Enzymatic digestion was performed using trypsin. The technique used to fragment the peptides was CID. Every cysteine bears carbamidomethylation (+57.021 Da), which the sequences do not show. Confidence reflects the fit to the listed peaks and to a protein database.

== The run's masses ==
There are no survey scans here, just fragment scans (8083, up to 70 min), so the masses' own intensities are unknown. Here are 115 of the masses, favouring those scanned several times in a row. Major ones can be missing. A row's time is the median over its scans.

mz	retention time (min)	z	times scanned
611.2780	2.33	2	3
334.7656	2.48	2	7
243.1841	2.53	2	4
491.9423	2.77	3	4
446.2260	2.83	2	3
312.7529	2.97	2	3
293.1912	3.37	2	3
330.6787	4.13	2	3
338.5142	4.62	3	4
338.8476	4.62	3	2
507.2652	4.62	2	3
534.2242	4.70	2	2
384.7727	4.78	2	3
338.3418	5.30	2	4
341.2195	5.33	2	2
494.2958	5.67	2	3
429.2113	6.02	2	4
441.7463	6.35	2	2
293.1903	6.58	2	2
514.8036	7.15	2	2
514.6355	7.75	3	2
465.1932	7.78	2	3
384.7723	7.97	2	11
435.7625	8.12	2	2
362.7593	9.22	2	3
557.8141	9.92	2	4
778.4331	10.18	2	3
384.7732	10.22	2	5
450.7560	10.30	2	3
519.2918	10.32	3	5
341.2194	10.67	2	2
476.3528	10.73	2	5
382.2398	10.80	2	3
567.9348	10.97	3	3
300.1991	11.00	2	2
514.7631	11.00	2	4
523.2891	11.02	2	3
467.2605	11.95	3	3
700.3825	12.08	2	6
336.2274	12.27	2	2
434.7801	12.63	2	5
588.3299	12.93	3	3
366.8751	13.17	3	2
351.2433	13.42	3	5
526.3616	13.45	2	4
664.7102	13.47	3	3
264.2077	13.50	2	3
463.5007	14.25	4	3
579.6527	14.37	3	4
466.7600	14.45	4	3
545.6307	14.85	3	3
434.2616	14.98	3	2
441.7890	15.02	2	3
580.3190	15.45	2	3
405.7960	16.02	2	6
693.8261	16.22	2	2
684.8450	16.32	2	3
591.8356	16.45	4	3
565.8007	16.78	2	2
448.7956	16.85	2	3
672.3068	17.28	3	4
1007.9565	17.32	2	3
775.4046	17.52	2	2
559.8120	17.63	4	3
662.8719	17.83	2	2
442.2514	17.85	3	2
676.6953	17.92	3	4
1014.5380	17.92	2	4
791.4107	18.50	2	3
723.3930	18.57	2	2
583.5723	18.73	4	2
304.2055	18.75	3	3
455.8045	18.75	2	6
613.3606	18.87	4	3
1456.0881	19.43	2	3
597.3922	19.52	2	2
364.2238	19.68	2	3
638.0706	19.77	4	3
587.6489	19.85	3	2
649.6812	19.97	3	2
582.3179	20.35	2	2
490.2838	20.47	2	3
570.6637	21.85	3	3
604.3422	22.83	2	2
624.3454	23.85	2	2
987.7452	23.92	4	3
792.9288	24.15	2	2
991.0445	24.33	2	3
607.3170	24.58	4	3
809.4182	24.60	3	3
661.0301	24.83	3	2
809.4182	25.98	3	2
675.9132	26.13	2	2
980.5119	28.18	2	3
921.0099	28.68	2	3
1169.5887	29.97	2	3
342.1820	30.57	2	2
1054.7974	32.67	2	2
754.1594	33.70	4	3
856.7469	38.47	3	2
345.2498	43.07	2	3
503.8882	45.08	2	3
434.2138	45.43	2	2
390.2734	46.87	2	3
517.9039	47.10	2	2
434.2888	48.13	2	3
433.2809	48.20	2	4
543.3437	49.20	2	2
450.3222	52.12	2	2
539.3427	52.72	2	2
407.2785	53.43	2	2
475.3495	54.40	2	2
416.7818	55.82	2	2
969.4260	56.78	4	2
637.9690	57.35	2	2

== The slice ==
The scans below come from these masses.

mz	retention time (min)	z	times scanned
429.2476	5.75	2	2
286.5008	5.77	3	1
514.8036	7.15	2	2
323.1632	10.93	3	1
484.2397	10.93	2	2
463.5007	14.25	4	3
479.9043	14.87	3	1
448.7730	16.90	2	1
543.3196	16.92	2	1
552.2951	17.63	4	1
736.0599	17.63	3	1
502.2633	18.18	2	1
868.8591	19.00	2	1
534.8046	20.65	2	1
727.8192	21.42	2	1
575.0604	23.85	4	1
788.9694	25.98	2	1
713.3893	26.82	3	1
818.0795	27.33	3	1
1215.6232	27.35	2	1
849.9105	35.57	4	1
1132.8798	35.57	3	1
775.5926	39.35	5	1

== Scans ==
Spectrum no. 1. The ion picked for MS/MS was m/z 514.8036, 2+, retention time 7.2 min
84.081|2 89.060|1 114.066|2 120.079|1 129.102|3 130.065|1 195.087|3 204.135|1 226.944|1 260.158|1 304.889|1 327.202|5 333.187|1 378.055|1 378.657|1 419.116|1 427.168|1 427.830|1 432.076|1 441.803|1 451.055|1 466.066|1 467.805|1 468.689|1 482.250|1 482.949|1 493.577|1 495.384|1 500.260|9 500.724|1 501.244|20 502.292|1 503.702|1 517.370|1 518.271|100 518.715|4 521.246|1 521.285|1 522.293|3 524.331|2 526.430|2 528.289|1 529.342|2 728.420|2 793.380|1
Ions assigned: 84.081 -> imm. K-NH3; 129.102 -> y1-H2O; 195.087 -> b2; 204.135 -> y2; 728.420 -> b7
Sequences that fit:
1. GHILHGLPGK [0.90]

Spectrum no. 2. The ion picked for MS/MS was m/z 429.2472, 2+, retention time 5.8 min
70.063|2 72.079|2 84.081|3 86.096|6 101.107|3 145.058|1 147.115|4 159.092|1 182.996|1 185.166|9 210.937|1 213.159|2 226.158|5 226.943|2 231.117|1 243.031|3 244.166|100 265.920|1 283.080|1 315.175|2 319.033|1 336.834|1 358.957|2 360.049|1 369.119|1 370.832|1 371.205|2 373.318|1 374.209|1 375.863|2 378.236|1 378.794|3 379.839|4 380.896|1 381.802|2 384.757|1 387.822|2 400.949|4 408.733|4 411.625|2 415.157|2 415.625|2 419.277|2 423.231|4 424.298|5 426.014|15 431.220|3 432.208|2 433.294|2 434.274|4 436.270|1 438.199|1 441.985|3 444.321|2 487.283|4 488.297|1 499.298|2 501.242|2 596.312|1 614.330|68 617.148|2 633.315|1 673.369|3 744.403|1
Ions assigned: 70.063 -> imm. P; 84.081 -> imm. K-NH3; 86.096 -> imm. L/I; 101.107 -> imm. K; 147.115 -> y1; 159.092 -> imm. W; 244.166 -> y2; 371.205 -> b3; 487.283 -> y4; 499.298 -> b4; 501.242 -> AWKD internal; 596.312 -> b5-H2O; 614.330 -> b5; 673.369 -> y5; 744.403 -> y6
Sequences that fit:
1. IAWKDPK [0.95]

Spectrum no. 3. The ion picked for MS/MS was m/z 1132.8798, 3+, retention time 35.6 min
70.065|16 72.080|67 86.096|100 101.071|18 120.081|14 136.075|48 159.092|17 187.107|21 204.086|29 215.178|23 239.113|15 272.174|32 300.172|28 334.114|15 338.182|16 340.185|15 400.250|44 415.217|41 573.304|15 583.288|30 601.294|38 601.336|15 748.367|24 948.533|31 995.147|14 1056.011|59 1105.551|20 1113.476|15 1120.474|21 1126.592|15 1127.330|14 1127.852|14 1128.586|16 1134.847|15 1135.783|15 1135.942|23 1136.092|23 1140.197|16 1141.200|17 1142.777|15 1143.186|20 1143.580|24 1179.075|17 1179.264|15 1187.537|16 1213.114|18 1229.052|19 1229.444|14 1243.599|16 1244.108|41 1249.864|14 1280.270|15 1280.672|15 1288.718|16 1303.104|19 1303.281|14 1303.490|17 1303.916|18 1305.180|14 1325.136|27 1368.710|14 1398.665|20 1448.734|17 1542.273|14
Ions assigned: 70.065 -> imm. P; 72.080 -> imm. V; 86.096 -> imm. L/I; 120.081 -> imm. F; 136.075 -> imm. Y; 159.092 -> imm. W; 187.107 -> b2; 415.217 -> b4; 573.304 -> a5; 583.288 -> b5-H2O; 601.294 -> b5; 601.336 -> y5; 748.367 -> b6; 1056.011 -> y19++; 1105.551 -> y20++; 1179.075 -> y21++; 1187.537 -> b9; 1243.599 -> y22++; 1244.108 -> y22++ isotope; 1325.136 -> y23++; 1398.665 -> b24++
Sequences that fit:
1. SVVEWFYEFVPGAAFMLGFSERMDKNPSR [0.90]

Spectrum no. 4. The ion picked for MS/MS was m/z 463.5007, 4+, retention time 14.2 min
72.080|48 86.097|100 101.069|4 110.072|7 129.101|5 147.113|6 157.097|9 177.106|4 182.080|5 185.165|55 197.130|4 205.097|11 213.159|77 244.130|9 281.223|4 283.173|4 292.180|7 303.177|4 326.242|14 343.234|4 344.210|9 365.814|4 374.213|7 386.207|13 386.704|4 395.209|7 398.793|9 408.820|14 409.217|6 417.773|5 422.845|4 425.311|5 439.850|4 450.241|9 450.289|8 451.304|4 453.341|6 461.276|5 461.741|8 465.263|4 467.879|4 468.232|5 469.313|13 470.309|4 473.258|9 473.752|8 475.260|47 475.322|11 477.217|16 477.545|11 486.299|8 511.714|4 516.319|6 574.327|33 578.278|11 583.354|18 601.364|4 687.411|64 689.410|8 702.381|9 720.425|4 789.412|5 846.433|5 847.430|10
Ions assigned: 72.080 -> imm. V; 86.097 -> imm. L/I; 303.177 -> y3; 326.242 -> LVI internal; 344.210 -> y7++; 374.213 -> y4; 425.311 -> LVIV internal; 450.289 -> y9++; 475.260 -> y5; 574.327 -> y6; 687.411 -> y7
Sequences that fit:
1. DCSVSANSKLVIVTAGAR at M+3 [0.85]
2. something else [0.15]

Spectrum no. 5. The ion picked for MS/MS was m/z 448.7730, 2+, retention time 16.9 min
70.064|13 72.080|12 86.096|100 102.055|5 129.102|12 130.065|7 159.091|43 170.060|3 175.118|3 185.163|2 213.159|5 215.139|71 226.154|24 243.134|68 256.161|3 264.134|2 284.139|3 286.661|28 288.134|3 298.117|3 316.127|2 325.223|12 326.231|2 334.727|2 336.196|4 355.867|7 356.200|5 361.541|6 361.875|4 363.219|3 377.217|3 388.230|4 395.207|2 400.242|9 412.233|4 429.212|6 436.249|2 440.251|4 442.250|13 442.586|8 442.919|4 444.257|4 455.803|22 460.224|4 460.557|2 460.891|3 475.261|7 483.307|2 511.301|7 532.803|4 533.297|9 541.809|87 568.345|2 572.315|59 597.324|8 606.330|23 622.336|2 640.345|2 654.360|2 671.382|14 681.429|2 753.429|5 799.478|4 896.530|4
Ions assigned: 70.064 -> imm. P; 72.080 -> imm. V; 175.118 -> y1; 226.154 -> b2; 286.661 -> y5++; 325.223 -> b3; 336.196 -> y6++; 388.230 -> y3; 400.242 -> y7++; 440.251 -> parent-NH3++; 475.261 -> y4; 572.315 -> y5; 606.330 -> b6-NH3; 654.360 -> y6-NH3; 671.382 -> y6; 799.478 -> y7; 896.530 -> parent
Sequences that fit:
1. PKVPSNVR [0.99]

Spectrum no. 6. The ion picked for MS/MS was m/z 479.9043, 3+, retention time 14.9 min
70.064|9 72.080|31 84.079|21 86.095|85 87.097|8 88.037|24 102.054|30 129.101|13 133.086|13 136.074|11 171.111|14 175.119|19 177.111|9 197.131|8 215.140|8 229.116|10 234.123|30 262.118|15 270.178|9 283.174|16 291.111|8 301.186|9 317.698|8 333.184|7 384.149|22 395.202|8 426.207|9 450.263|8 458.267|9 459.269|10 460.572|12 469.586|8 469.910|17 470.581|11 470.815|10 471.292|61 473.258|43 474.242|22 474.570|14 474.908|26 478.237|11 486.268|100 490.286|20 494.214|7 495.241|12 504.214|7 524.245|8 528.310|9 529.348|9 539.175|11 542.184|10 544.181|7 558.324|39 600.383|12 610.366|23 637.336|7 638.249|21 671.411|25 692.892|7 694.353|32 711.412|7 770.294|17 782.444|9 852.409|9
Ions assigned: 70.064 -> imm. P; 72.080 -> imm. V; 86.095 -> imm. L/I; 87.097 -> imm. L/I isotope; 102.054 -> imm. E; 129.101 -> y1-H2O; 283.174 -> y3-H2O; 301.186 -> y3; 384.149 -> b6++; 450.263 -> y9++; 471.292 -> y5; 539.175 -> b4; 558.324 -> y6; 638.249 -> b5; 671.411 -> y7; 782.444 -> y8-H2O
Sequences that fit:
1. IRSEVEISGIGPK, carrying an iron(III) ion in place of three protons (+52.911 Da) at an undetermined site [0.90]

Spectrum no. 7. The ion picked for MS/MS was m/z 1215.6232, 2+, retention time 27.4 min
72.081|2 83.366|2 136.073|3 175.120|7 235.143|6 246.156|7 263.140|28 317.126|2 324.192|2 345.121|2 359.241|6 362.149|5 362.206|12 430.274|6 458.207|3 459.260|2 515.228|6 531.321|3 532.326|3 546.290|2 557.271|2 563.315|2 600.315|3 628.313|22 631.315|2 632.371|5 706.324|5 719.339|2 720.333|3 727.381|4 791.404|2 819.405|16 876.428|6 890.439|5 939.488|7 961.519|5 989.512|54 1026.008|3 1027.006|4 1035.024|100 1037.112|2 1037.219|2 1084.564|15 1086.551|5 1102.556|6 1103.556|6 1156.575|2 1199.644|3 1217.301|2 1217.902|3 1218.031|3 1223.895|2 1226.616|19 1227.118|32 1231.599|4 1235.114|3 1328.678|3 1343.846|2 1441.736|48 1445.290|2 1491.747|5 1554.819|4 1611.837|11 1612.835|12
Ions assigned: 72.081 -> imm. V; 136.073 -> imm. Y; 175.120 -> y1; 235.143 -> a2; 246.156 -> y2; 263.140 -> b2; 345.121 -> PSC internal; 359.241 -> y3; 362.206 -> b3; 430.274 -> y4; 458.207 -> PSCL internal; 459.260 -> b4; 515.228 -> PSCLG internal; 531.321 -> y5; 546.290 -> b5; 628.313 -> PSCLGL internal; 632.371 -> y6; 706.324 -> b6; 819.405 -> b7; 876.428 -> b8; 939.488 -> y9; 961.519 -> a9; 989.512 -> b9; 1026.008 -> y19-H2O++; 1035.024 -> y19++; 1084.564 -> y20++; 1086.551 -> b10; 1102.556 -> y10; 1103.556 -> y10 isotope; 1199.644 -> b11; 1231.599 -> y11; 1328.678 -> b12; 1441.736 -> y13; 1491.747 -> b13; 1554.819 -> y14; 1611.837 -> y15; 1612.835 -> y15 isotope
Sequences that fit:
1. YVVPSCLGLPLEYGSYTTALAR [0.99]

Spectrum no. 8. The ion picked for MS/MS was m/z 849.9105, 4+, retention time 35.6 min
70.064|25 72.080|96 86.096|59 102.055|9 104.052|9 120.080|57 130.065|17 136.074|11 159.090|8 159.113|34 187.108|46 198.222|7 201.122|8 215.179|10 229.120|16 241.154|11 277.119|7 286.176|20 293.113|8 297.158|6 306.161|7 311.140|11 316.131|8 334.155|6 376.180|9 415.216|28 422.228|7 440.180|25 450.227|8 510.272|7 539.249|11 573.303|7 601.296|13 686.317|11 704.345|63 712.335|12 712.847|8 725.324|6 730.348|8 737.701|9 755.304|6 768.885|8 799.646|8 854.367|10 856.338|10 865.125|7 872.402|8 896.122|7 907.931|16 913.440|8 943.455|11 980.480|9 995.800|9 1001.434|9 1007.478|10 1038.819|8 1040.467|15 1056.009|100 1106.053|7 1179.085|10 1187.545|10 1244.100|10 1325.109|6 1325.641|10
The same neutral mass as scan 3, at another charge and at about the same time. The peaks in common include scan 3's b2, b4, b5, b9, y19++, y21++ and y23++.
Ions assigned: 70.064 -> imm. P; 72.080 -> imm. V; 86.096 -> imm. L/I; 102.055 -> imm. E; 104.052 -> imm. M; 120.080 -> imm. F; 136.074 -> imm. Y; 159.090 -> imm. W; 159.113 -> a2; 187.108 -> b2; 201.122 -> y5+++; 277.119 -> EF internal; 286.176 -> b3; 293.113 -> YE internal; 297.158 -> PGAA internal; 306.161 -> WF-CO internal; 311.140 -> FY internal; 316.131 -> EW internal; 334.155 -> WF internal; 415.216 -> b4; 440.180 -> FYE internal; 539.249 -> YEFV internal; 573.303 -> a5; 601.296 -> b5; 704.345 -> y19+++; 712.335 -> y12++; 730.348 -> b6-H2O; 768.885 -> y13++; 907.931 -> y15++; 943.455 -> y16++; 1007.478 -> y18++; 1040.467 -> b8; 1056.009 -> y19++; 1179.085 -> y21++; 1187.545 -> b9; 1325.109 -> y23++
Sequences that fit:
1. SVVEWFYEFVPGAAFMLGFSERMDKNPSR [0.99]

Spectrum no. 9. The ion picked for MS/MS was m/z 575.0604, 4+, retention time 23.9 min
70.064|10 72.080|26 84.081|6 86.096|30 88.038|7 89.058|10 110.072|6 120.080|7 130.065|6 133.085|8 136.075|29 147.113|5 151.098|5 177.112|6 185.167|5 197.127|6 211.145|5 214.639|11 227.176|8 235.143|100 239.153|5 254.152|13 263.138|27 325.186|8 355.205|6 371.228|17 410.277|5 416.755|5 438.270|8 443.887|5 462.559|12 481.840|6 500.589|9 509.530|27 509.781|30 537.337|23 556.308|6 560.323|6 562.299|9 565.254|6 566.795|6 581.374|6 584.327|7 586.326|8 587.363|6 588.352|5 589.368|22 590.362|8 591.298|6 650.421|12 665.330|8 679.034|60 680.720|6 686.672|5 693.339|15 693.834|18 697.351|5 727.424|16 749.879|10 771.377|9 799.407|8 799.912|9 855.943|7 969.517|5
Ions assigned: 70.064 -> imm. P; 72.080 -> imm. V; 86.096 -> imm. L/I; 110.072 -> imm. H; 120.080 -> imm. F; 136.075 -> imm. Y; 197.127 -> VP internal; 235.143 -> a2; 263.138 -> b2; 325.186 -> PGVA internal; 438.270 -> PGVAL internal; 462.559 -> y12+++; 537.337 -> PGVALV internal; 591.298 -> y10++; 679.034 -> y19+++; 693.339 -> y12++; 749.879 -> y13++; 799.407 -> y14++; 799.912 -> y14++ isotope; 855.943 -> y15++; 969.517 -> y18++
Sequences that fit:
1. YVPGVALVLGFSEAHQRNPSR [0.90]

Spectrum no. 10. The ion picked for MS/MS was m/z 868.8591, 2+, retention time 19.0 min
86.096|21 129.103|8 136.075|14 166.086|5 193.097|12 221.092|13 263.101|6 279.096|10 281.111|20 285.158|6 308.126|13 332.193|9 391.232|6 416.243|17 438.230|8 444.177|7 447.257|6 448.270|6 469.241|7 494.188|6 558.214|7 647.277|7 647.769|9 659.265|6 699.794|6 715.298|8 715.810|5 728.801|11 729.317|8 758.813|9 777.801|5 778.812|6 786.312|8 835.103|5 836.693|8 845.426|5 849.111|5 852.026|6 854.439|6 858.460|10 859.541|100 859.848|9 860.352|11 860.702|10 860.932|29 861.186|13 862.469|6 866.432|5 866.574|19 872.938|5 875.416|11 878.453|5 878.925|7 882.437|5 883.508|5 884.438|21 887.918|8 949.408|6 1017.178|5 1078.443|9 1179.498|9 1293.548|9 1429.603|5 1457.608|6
Ions assigned: 136.075 -> imm. Y; 166.086 -> y1; 193.097 -> a2; 221.092 -> b2; 263.101 -> y2-H2O; 281.111 -> y2; 308.126 -> b3; 444.177 -> y3; 494.188 -> TNYD internal; 558.214 -> y4; 647.277 -> b11++; 659.265 -> y5; 715.298 -> y11++; 728.801 -> b12++; 758.813 -> y12++; 777.801 -> b13-NH3++; 786.312 -> b13++; 859.848 -> parent-H2O++; 860.352 -> parent-NH3++; 949.408 -> b8; 1078.443 -> b9; 1179.498 -> b10; 1293.548 -> b11; 1429.603 -> y11
Sequences that fit:
1. GYSPDKDWETNYDF [0.99]

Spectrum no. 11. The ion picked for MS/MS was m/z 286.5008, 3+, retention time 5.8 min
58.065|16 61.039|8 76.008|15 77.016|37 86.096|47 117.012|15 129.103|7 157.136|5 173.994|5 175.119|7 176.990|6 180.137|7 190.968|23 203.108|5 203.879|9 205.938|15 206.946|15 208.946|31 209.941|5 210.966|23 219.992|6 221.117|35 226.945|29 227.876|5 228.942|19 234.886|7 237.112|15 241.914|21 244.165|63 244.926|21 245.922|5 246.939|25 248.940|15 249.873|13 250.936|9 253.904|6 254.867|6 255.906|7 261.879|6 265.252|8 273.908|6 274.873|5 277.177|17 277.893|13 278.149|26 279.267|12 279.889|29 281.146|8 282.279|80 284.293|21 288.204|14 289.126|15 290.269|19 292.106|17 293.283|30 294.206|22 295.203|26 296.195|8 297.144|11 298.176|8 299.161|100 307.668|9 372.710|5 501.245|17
Ions assigned: 86.096 -> imm. L/I; 129.103 -> y1-H2O; 157.136 -> a2; 244.165 -> y2; 307.668 -> b5++; 372.710 -> y6++
Sequences that fit:
1. IAWKDPK [0.60]
2. something else [0.40]

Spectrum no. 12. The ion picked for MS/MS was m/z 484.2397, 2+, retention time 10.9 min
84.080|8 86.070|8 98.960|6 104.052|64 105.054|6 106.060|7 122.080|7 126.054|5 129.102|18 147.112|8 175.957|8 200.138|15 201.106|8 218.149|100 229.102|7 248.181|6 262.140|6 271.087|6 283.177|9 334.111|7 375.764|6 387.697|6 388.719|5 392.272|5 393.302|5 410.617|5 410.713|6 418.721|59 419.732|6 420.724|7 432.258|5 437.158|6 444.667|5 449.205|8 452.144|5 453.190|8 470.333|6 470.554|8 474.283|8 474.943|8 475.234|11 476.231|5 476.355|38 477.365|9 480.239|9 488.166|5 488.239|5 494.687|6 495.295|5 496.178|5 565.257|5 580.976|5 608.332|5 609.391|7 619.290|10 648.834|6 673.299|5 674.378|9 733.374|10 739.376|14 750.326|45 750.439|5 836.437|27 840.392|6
Ions assigned: 84.080 -> imm. K-NH3; 104.052 -> imm. M; 105.054 -> imm. M isotope; 129.102 -> y1-H2O; 147.112 -> y1; 200.138 -> y2-H2O; 201.106 -> a2; 218.149 -> y2; 229.102 -> b2; 418.721 -> y7++; 475.234 -> parent-H2O++; 480.239 -> y4; 488.239 -> b4; 608.332 -> y5; 619.290 -> PMKFD internal; 739.376 -> y6; 750.326 -> b6; 836.437 -> y7
Sequences that fit:
1. MPMKFDAK [0.99]

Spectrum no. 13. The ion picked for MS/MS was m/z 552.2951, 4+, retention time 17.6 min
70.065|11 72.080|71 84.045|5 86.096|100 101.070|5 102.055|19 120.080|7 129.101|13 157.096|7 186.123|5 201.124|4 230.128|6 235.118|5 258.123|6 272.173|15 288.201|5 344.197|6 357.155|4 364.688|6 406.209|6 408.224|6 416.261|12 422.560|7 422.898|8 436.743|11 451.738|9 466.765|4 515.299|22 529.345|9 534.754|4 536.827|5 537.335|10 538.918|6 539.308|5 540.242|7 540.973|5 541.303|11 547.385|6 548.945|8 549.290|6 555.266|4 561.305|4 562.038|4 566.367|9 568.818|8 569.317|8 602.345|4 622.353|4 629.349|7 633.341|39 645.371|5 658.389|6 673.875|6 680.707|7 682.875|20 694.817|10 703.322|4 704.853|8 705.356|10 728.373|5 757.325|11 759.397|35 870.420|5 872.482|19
Ions assigned: 70.065 -> imm. P; 72.080 -> imm. V; 84.045 -> imm. E-H2O; 86.096 -> imm. L/I; 101.070 -> imm. Q; 102.055 -> imm. E; 186.123 -> a2; 416.261 -> y4; 529.345 -> y5; 658.389 -> y6; 704.853 -> y12++; 705.356 -> y12++ isotope
Sequences that fit:
1. NVKIETLPCHQEVELAAVR [0.60]
2. something else [0.40]

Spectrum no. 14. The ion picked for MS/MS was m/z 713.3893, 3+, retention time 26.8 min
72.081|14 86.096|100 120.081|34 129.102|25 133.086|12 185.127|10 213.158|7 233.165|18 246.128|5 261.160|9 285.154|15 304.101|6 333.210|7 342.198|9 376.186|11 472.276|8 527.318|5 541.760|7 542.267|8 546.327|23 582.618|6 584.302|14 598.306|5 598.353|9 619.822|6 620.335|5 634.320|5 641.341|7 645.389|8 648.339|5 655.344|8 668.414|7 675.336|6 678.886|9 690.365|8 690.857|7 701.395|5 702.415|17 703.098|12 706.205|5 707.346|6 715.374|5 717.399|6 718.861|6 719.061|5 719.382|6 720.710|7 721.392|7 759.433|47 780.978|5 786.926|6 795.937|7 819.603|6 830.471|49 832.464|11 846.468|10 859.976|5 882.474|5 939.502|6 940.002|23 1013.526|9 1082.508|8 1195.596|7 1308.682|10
Ions assigned: 72.081 -> imm. V; 86.096 -> imm. L/I; 120.081 -> imm. F; 129.102 -> y1-H2O; 185.127 -> LA internal; 233.165 -> a2; 261.160 -> b2; 285.154 -> AGGV internal; 333.210 -> y3; 342.198 -> DLL internal; 376.186 -> b3; 472.276 -> y11++; 541.760 -> b10++; 546.327 -> y6; 598.306 -> b11++; 645.389 -> y7; 678.886 -> y15++; 690.365 -> b13++; 702.415 -> y8; 718.861 -> b14++; 759.433 -> y9; 786.926 -> y17-H2O++; 795.937 -> y17++; 830.471 -> y10; 846.468 -> y18++; 939.502 -> y20++; 1082.508 -> b10; 1195.596 -> b11; 1308.682 -> b12
Sequences that fit:
1. LFDATSFGKDLLAGGVAAAVSK [0.99]

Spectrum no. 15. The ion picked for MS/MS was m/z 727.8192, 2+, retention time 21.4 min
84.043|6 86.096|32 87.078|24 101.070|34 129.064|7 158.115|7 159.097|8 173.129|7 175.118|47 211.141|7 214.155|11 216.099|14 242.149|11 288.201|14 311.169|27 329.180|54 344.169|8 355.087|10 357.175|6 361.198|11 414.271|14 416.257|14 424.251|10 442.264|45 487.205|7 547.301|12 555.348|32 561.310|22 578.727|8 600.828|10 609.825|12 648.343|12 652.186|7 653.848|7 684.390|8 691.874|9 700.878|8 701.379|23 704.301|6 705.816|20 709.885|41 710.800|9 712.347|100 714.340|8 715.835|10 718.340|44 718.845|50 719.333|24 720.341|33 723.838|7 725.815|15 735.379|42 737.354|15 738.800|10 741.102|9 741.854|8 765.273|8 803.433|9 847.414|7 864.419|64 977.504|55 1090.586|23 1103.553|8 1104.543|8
Ions assigned: 84.043 -> imm. E-H2O; 86.096 -> imm. L/I; 175.118 -> y1; 344.169 -> y2-NH3; 361.198 -> y2; 561.310 -> y4; 578.727 -> y9++; 652.186 -> b6; 765.273 -> b7; 803.433 -> y6
Sequences that fit:
1. IANADNLESIWR and an iron(III) ion in place of three protons (+52.911 Da), position not fixed by the fragments [0.40]
2. something else [0.60]

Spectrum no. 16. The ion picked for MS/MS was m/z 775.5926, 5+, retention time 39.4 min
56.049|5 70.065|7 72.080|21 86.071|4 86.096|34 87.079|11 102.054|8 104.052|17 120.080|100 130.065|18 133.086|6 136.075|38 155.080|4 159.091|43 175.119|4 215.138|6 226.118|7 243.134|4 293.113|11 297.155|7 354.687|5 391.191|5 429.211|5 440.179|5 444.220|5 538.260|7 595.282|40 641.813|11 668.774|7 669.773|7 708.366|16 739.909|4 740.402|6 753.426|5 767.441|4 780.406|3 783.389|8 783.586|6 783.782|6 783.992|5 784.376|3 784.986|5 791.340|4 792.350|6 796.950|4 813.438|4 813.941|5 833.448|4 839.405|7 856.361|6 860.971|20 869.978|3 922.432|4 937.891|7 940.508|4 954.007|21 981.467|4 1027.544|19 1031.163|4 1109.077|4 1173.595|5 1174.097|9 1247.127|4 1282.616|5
Ions assigned: 70.065 -> imm. P; 72.080 -> imm. V; 86.096 -> imm. L/I; 102.054 -> imm. E; 104.052 -> imm. M; 120.080 -> imm. F; 136.075 -> imm. Y; 155.080 -> PG internal; 159.091 -> imm. W; 175.119 -> y1; 215.138 -> a2; 226.118 -> PGA internal; 243.134 -> b2; 293.113 -> YE internal; 297.155 -> PGAA internal; 354.687 -> y6++; 391.191 -> y3; 429.211 -> b3; 440.179 -> FYE internal; 444.220 -> PGAAF internal; 538.260 -> y4; 595.282 -> y5; 641.813 -> y12++; 708.366 -> y6; 753.426 -> b6; 833.448 -> b7-NH3; 839.405 -> y7; 860.971 -> b15++; 954.007 -> b16++; 1027.544 -> b17++; 1109.077 -> b18++; 1173.595 -> b19++; 1174.097 -> b19++ isotope; 1247.127 -> b20++; 1282.616 -> y12
Sequences that fit:
1. LEWPKVPSNVRSVVEWFYEFVPGAAFMLGFSER [0.99]

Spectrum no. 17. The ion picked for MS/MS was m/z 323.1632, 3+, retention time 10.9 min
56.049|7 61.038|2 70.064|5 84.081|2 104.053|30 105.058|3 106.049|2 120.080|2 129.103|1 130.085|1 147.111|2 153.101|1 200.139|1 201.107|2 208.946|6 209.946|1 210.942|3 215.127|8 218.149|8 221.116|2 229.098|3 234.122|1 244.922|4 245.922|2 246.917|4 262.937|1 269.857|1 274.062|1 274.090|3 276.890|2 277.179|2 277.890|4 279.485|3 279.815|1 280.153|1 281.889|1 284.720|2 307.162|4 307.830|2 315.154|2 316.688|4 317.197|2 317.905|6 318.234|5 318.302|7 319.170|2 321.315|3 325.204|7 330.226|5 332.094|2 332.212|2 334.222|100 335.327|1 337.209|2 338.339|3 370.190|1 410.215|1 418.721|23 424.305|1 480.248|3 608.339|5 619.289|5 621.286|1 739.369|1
Same neutral mass as scan 12, at another charge and at about the same time. Recurring here: that scan's b2, y1, y2, y4, y5, y6 and y7++.
Ions assigned: 70.064 -> imm. P; 84.081 -> imm. K-NH3; 104.053 -> imm. M; 120.080 -> imm. F; 129.103 -> y1-H2O; 130.085 -> y1-NH3; 147.111 -> y1; 200.139 -> y2-H2O; 201.107 -> a2; 218.149 -> y2; 229.098 -> b2; 370.190 -> y6++; 410.215 -> y7-NH3++; 418.721 -> y7++; 480.248 -> y4; 608.339 -> y5; 619.289 -> PMKFD internal; 739.369 -> y6
Sequences that fit:
1. MPMKFDAK [0.99]

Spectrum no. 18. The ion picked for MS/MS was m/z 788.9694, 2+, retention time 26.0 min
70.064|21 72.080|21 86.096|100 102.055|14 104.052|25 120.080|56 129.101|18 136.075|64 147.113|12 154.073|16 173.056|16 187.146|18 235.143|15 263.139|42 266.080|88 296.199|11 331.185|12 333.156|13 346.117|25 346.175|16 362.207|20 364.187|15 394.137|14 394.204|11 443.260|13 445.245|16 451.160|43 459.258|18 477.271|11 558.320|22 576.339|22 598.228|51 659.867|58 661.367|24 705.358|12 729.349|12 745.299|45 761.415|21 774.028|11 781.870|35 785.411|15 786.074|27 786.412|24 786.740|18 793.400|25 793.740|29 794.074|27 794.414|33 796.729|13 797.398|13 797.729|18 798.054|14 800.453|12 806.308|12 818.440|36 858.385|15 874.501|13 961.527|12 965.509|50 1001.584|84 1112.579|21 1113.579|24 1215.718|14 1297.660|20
Ions assigned: 70.064 -> imm. P; 72.080 -> imm. V; 86.096 -> imm. L/I; 129.101 -> y1-H2O; 136.075 -> imm. Y; 147.113 -> y1; 235.143 -> a2; 263.139 -> b2; 346.175 -> YVT-H2O internal; 362.207 -> b3; 364.187 -> YVT internal; 445.245 -> b4-H2O; 477.271 -> YVTL internal; 576.339 -> b5; 1001.584 -> y9; 1215.718 -> y11
Sequences that fit:
1. VYVTLPDTTITLLK [0.90]

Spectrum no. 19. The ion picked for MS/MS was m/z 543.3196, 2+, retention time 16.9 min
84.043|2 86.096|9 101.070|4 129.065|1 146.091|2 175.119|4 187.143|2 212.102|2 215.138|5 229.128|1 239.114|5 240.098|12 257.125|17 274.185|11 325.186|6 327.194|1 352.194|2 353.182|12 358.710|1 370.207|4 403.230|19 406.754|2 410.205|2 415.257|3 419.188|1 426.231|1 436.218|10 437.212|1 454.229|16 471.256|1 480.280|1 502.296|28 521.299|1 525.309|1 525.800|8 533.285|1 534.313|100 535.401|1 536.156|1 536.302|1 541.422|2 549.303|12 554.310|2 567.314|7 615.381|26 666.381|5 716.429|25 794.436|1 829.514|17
Ions assigned: 84.043 -> imm. E-H2O; 86.096 -> imm. L/I; 101.070 -> a1; 175.119 -> y1; 187.143 -> LT-CO internal; 215.138 -> LT internal; 229.128 -> a2; 239.114 -> b2-H2O; 240.098 -> b2-NH3; 257.125 -> b2; 274.185 -> y2; 352.194 -> b3-H2O; 353.182 -> b3-NH3; 370.207 -> b3; 403.230 -> y3; 415.257 -> y7++; 454.229 -> b4-NH3; 471.256 -> b4; 502.296 -> y4; 534.313 -> parent-H2O++; 567.314 -> b5-NH3; 615.381 -> y5; 666.381 -> b6-NH3; 716.429 -> y6; 794.436 -> b7-H2O; 829.514 -> y7
Sequences that fit:
1. QQLTLVEVR [0.99]

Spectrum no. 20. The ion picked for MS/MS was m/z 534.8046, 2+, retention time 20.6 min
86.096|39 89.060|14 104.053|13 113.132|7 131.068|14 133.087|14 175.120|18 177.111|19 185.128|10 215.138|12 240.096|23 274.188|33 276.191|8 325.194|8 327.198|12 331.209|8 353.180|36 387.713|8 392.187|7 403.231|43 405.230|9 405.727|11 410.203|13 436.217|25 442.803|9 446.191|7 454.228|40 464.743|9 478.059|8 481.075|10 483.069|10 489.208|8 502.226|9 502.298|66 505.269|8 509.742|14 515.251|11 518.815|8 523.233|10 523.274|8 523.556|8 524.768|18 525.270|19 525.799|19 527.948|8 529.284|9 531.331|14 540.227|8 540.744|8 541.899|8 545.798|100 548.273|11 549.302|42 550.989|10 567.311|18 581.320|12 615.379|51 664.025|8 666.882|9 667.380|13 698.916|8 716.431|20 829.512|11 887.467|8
Compared with scan 19, this peptide measures about 17.03 Da lighter. Shared peaks include scan 19's y1, y2, y3, y4, y5, y6 and y7. Shifted by that mass: scan 19's b2 to 240.096, b3 to 353.180, b4 to 454.228.
Ions assigned: 86.096 -> imm. L/I; 175.120 -> y1; 215.138 -> LT internal; 240.096 -> b2; 274.188 -> y2; 353.180 -> b3; 403.231 -> y3; 436.217 -> b4-H2O; 454.228 -> b4; 502.298 -> y4; 525.799 -> parent-H2O++; 549.302 -> b5-H2O; 567.311 -> b5; 615.379 -> y5; 716.431 -> y6; 829.512 -> y7
Sequences that fit:
1. (-17.03)-QQLTLVEVR [0.99]

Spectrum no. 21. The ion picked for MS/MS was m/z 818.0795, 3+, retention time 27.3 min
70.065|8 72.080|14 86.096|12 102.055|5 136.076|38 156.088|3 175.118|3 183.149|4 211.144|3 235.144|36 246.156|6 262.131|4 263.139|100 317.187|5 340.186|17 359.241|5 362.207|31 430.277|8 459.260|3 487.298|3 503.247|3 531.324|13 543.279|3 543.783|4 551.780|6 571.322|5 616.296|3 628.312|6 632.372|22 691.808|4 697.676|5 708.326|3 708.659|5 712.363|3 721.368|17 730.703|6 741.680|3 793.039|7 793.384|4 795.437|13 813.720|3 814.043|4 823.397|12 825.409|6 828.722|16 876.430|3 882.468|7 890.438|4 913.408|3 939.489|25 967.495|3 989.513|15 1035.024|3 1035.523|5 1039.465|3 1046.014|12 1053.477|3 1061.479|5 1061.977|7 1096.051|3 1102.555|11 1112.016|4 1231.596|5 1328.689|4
Ions assigned: no assignments
Sequences that fit: not identified

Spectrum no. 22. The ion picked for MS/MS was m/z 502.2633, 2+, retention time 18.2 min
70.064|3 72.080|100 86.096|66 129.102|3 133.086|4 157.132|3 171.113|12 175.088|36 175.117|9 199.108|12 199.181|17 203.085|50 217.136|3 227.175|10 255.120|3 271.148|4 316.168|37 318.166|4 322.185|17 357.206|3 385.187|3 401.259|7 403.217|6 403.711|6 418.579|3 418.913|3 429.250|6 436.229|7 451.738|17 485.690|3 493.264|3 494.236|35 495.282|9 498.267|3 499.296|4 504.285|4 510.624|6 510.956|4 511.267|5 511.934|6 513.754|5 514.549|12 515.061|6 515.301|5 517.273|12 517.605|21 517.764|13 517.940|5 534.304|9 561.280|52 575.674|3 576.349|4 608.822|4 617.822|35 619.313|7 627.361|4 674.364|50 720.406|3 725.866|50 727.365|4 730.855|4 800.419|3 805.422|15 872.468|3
Ions assigned: 70.064 -> imm. P; 86.096 -> imm. L/I; 171.113 -> a2; 175.117 -> y1; 199.108 -> b2; 322.185 -> y2; 403.217 -> y7++; 451.738 -> y8++; 493.264 -> parent-H2O++; 494.236 -> y4; 805.422 -> y7
Sequences that fit:
1. TPPLTGDFR [0.95]

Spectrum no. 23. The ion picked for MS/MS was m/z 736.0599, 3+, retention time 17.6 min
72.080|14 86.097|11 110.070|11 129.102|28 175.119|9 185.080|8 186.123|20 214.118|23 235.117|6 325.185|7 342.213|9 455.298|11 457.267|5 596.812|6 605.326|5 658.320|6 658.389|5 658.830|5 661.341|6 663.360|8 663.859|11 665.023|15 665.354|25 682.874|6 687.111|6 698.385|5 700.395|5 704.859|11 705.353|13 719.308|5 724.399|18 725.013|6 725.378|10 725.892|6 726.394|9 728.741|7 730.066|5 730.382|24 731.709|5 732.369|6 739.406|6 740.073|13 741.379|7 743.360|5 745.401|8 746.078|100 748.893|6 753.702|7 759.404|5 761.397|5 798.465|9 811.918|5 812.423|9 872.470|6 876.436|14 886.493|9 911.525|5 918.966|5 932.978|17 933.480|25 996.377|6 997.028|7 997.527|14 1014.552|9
Ions assigned: 72.080 -> imm. V; 86.097 -> imm. L/I; 110.070 -> imm. H; 175.119 -> y1; 186.123 -> a2; 214.118 -> b2; 325.185 -> b3-NH3; 342.213 -> b3; 455.298 -> b4; 457.267 -> IETL internal; 596.812 -> b10++; 658.389 -> y6; 665.023 -> y17+++; 665.354 -> y17+++ isotope; 704.859 -> y12++; 730.066 -> parent-H2O+++; 730.382 -> parent-NH3+++; 761.397 -> y13++; 798.465 -> b7; 811.918 -> y14++; 812.423 -> y14++ isotope; 876.436 -> y15++; 886.493 -> y8; 932.978 -> y16++; 933.480 -> y16++ isotope; 997.028 -> y17++; 997.527 -> y9-NH3; 1014.552 -> y9
Sequences that fit:
1. NVKIETLPCHQEVELAAVR [0.99]

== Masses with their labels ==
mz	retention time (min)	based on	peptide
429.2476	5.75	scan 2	IAWKDPK
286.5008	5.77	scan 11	IAWKDPK (uncertain)
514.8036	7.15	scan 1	GHILHGLPGK
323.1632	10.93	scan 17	MPMKFDAK
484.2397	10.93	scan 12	MPMKFDAK
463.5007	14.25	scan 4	DCSVSANSKLVIVTAGAR at M+3
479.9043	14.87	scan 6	IRSEVEISGIGPK and an iron(III) ion in place of three protons (+52.911 Da), position not fixed by the fragments
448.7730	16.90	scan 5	PKVPSNVR
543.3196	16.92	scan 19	QQLTLVEVR
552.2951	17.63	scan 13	NVKIETLPCHQEVELAAVR (uncertain)
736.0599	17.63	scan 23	NVKIETLPCHQEVELAAVR
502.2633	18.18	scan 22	TPPLTGDFR
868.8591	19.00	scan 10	GYSPDKDWETNYDF
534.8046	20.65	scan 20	(-17.03)-QQLTLVEVR
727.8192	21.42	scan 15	IANADNLESIWR, carrying an iron(III) ion in place of three protons (+52.911 Da) at an undetermined site (only a guess)
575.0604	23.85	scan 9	YVPGVALVLGFSEAHQRNPSR
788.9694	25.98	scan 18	VYVTLPDTTITLLK
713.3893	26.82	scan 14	LFDATSFGKDLLAGGVAAAVSK
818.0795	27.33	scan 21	not assigned
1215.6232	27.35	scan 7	YVVPSCLGLPLEYGSYTTALAR
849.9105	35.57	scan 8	SVVEWFYEFVPGAAFMLGFSERMDKNPSR
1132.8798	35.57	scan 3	SVVEWFYEFVPGAAFMLGFSERMDKNPSR
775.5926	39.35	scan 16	LEWPKVPSNVRSVVEWFYEFVPGAAFMLGFSER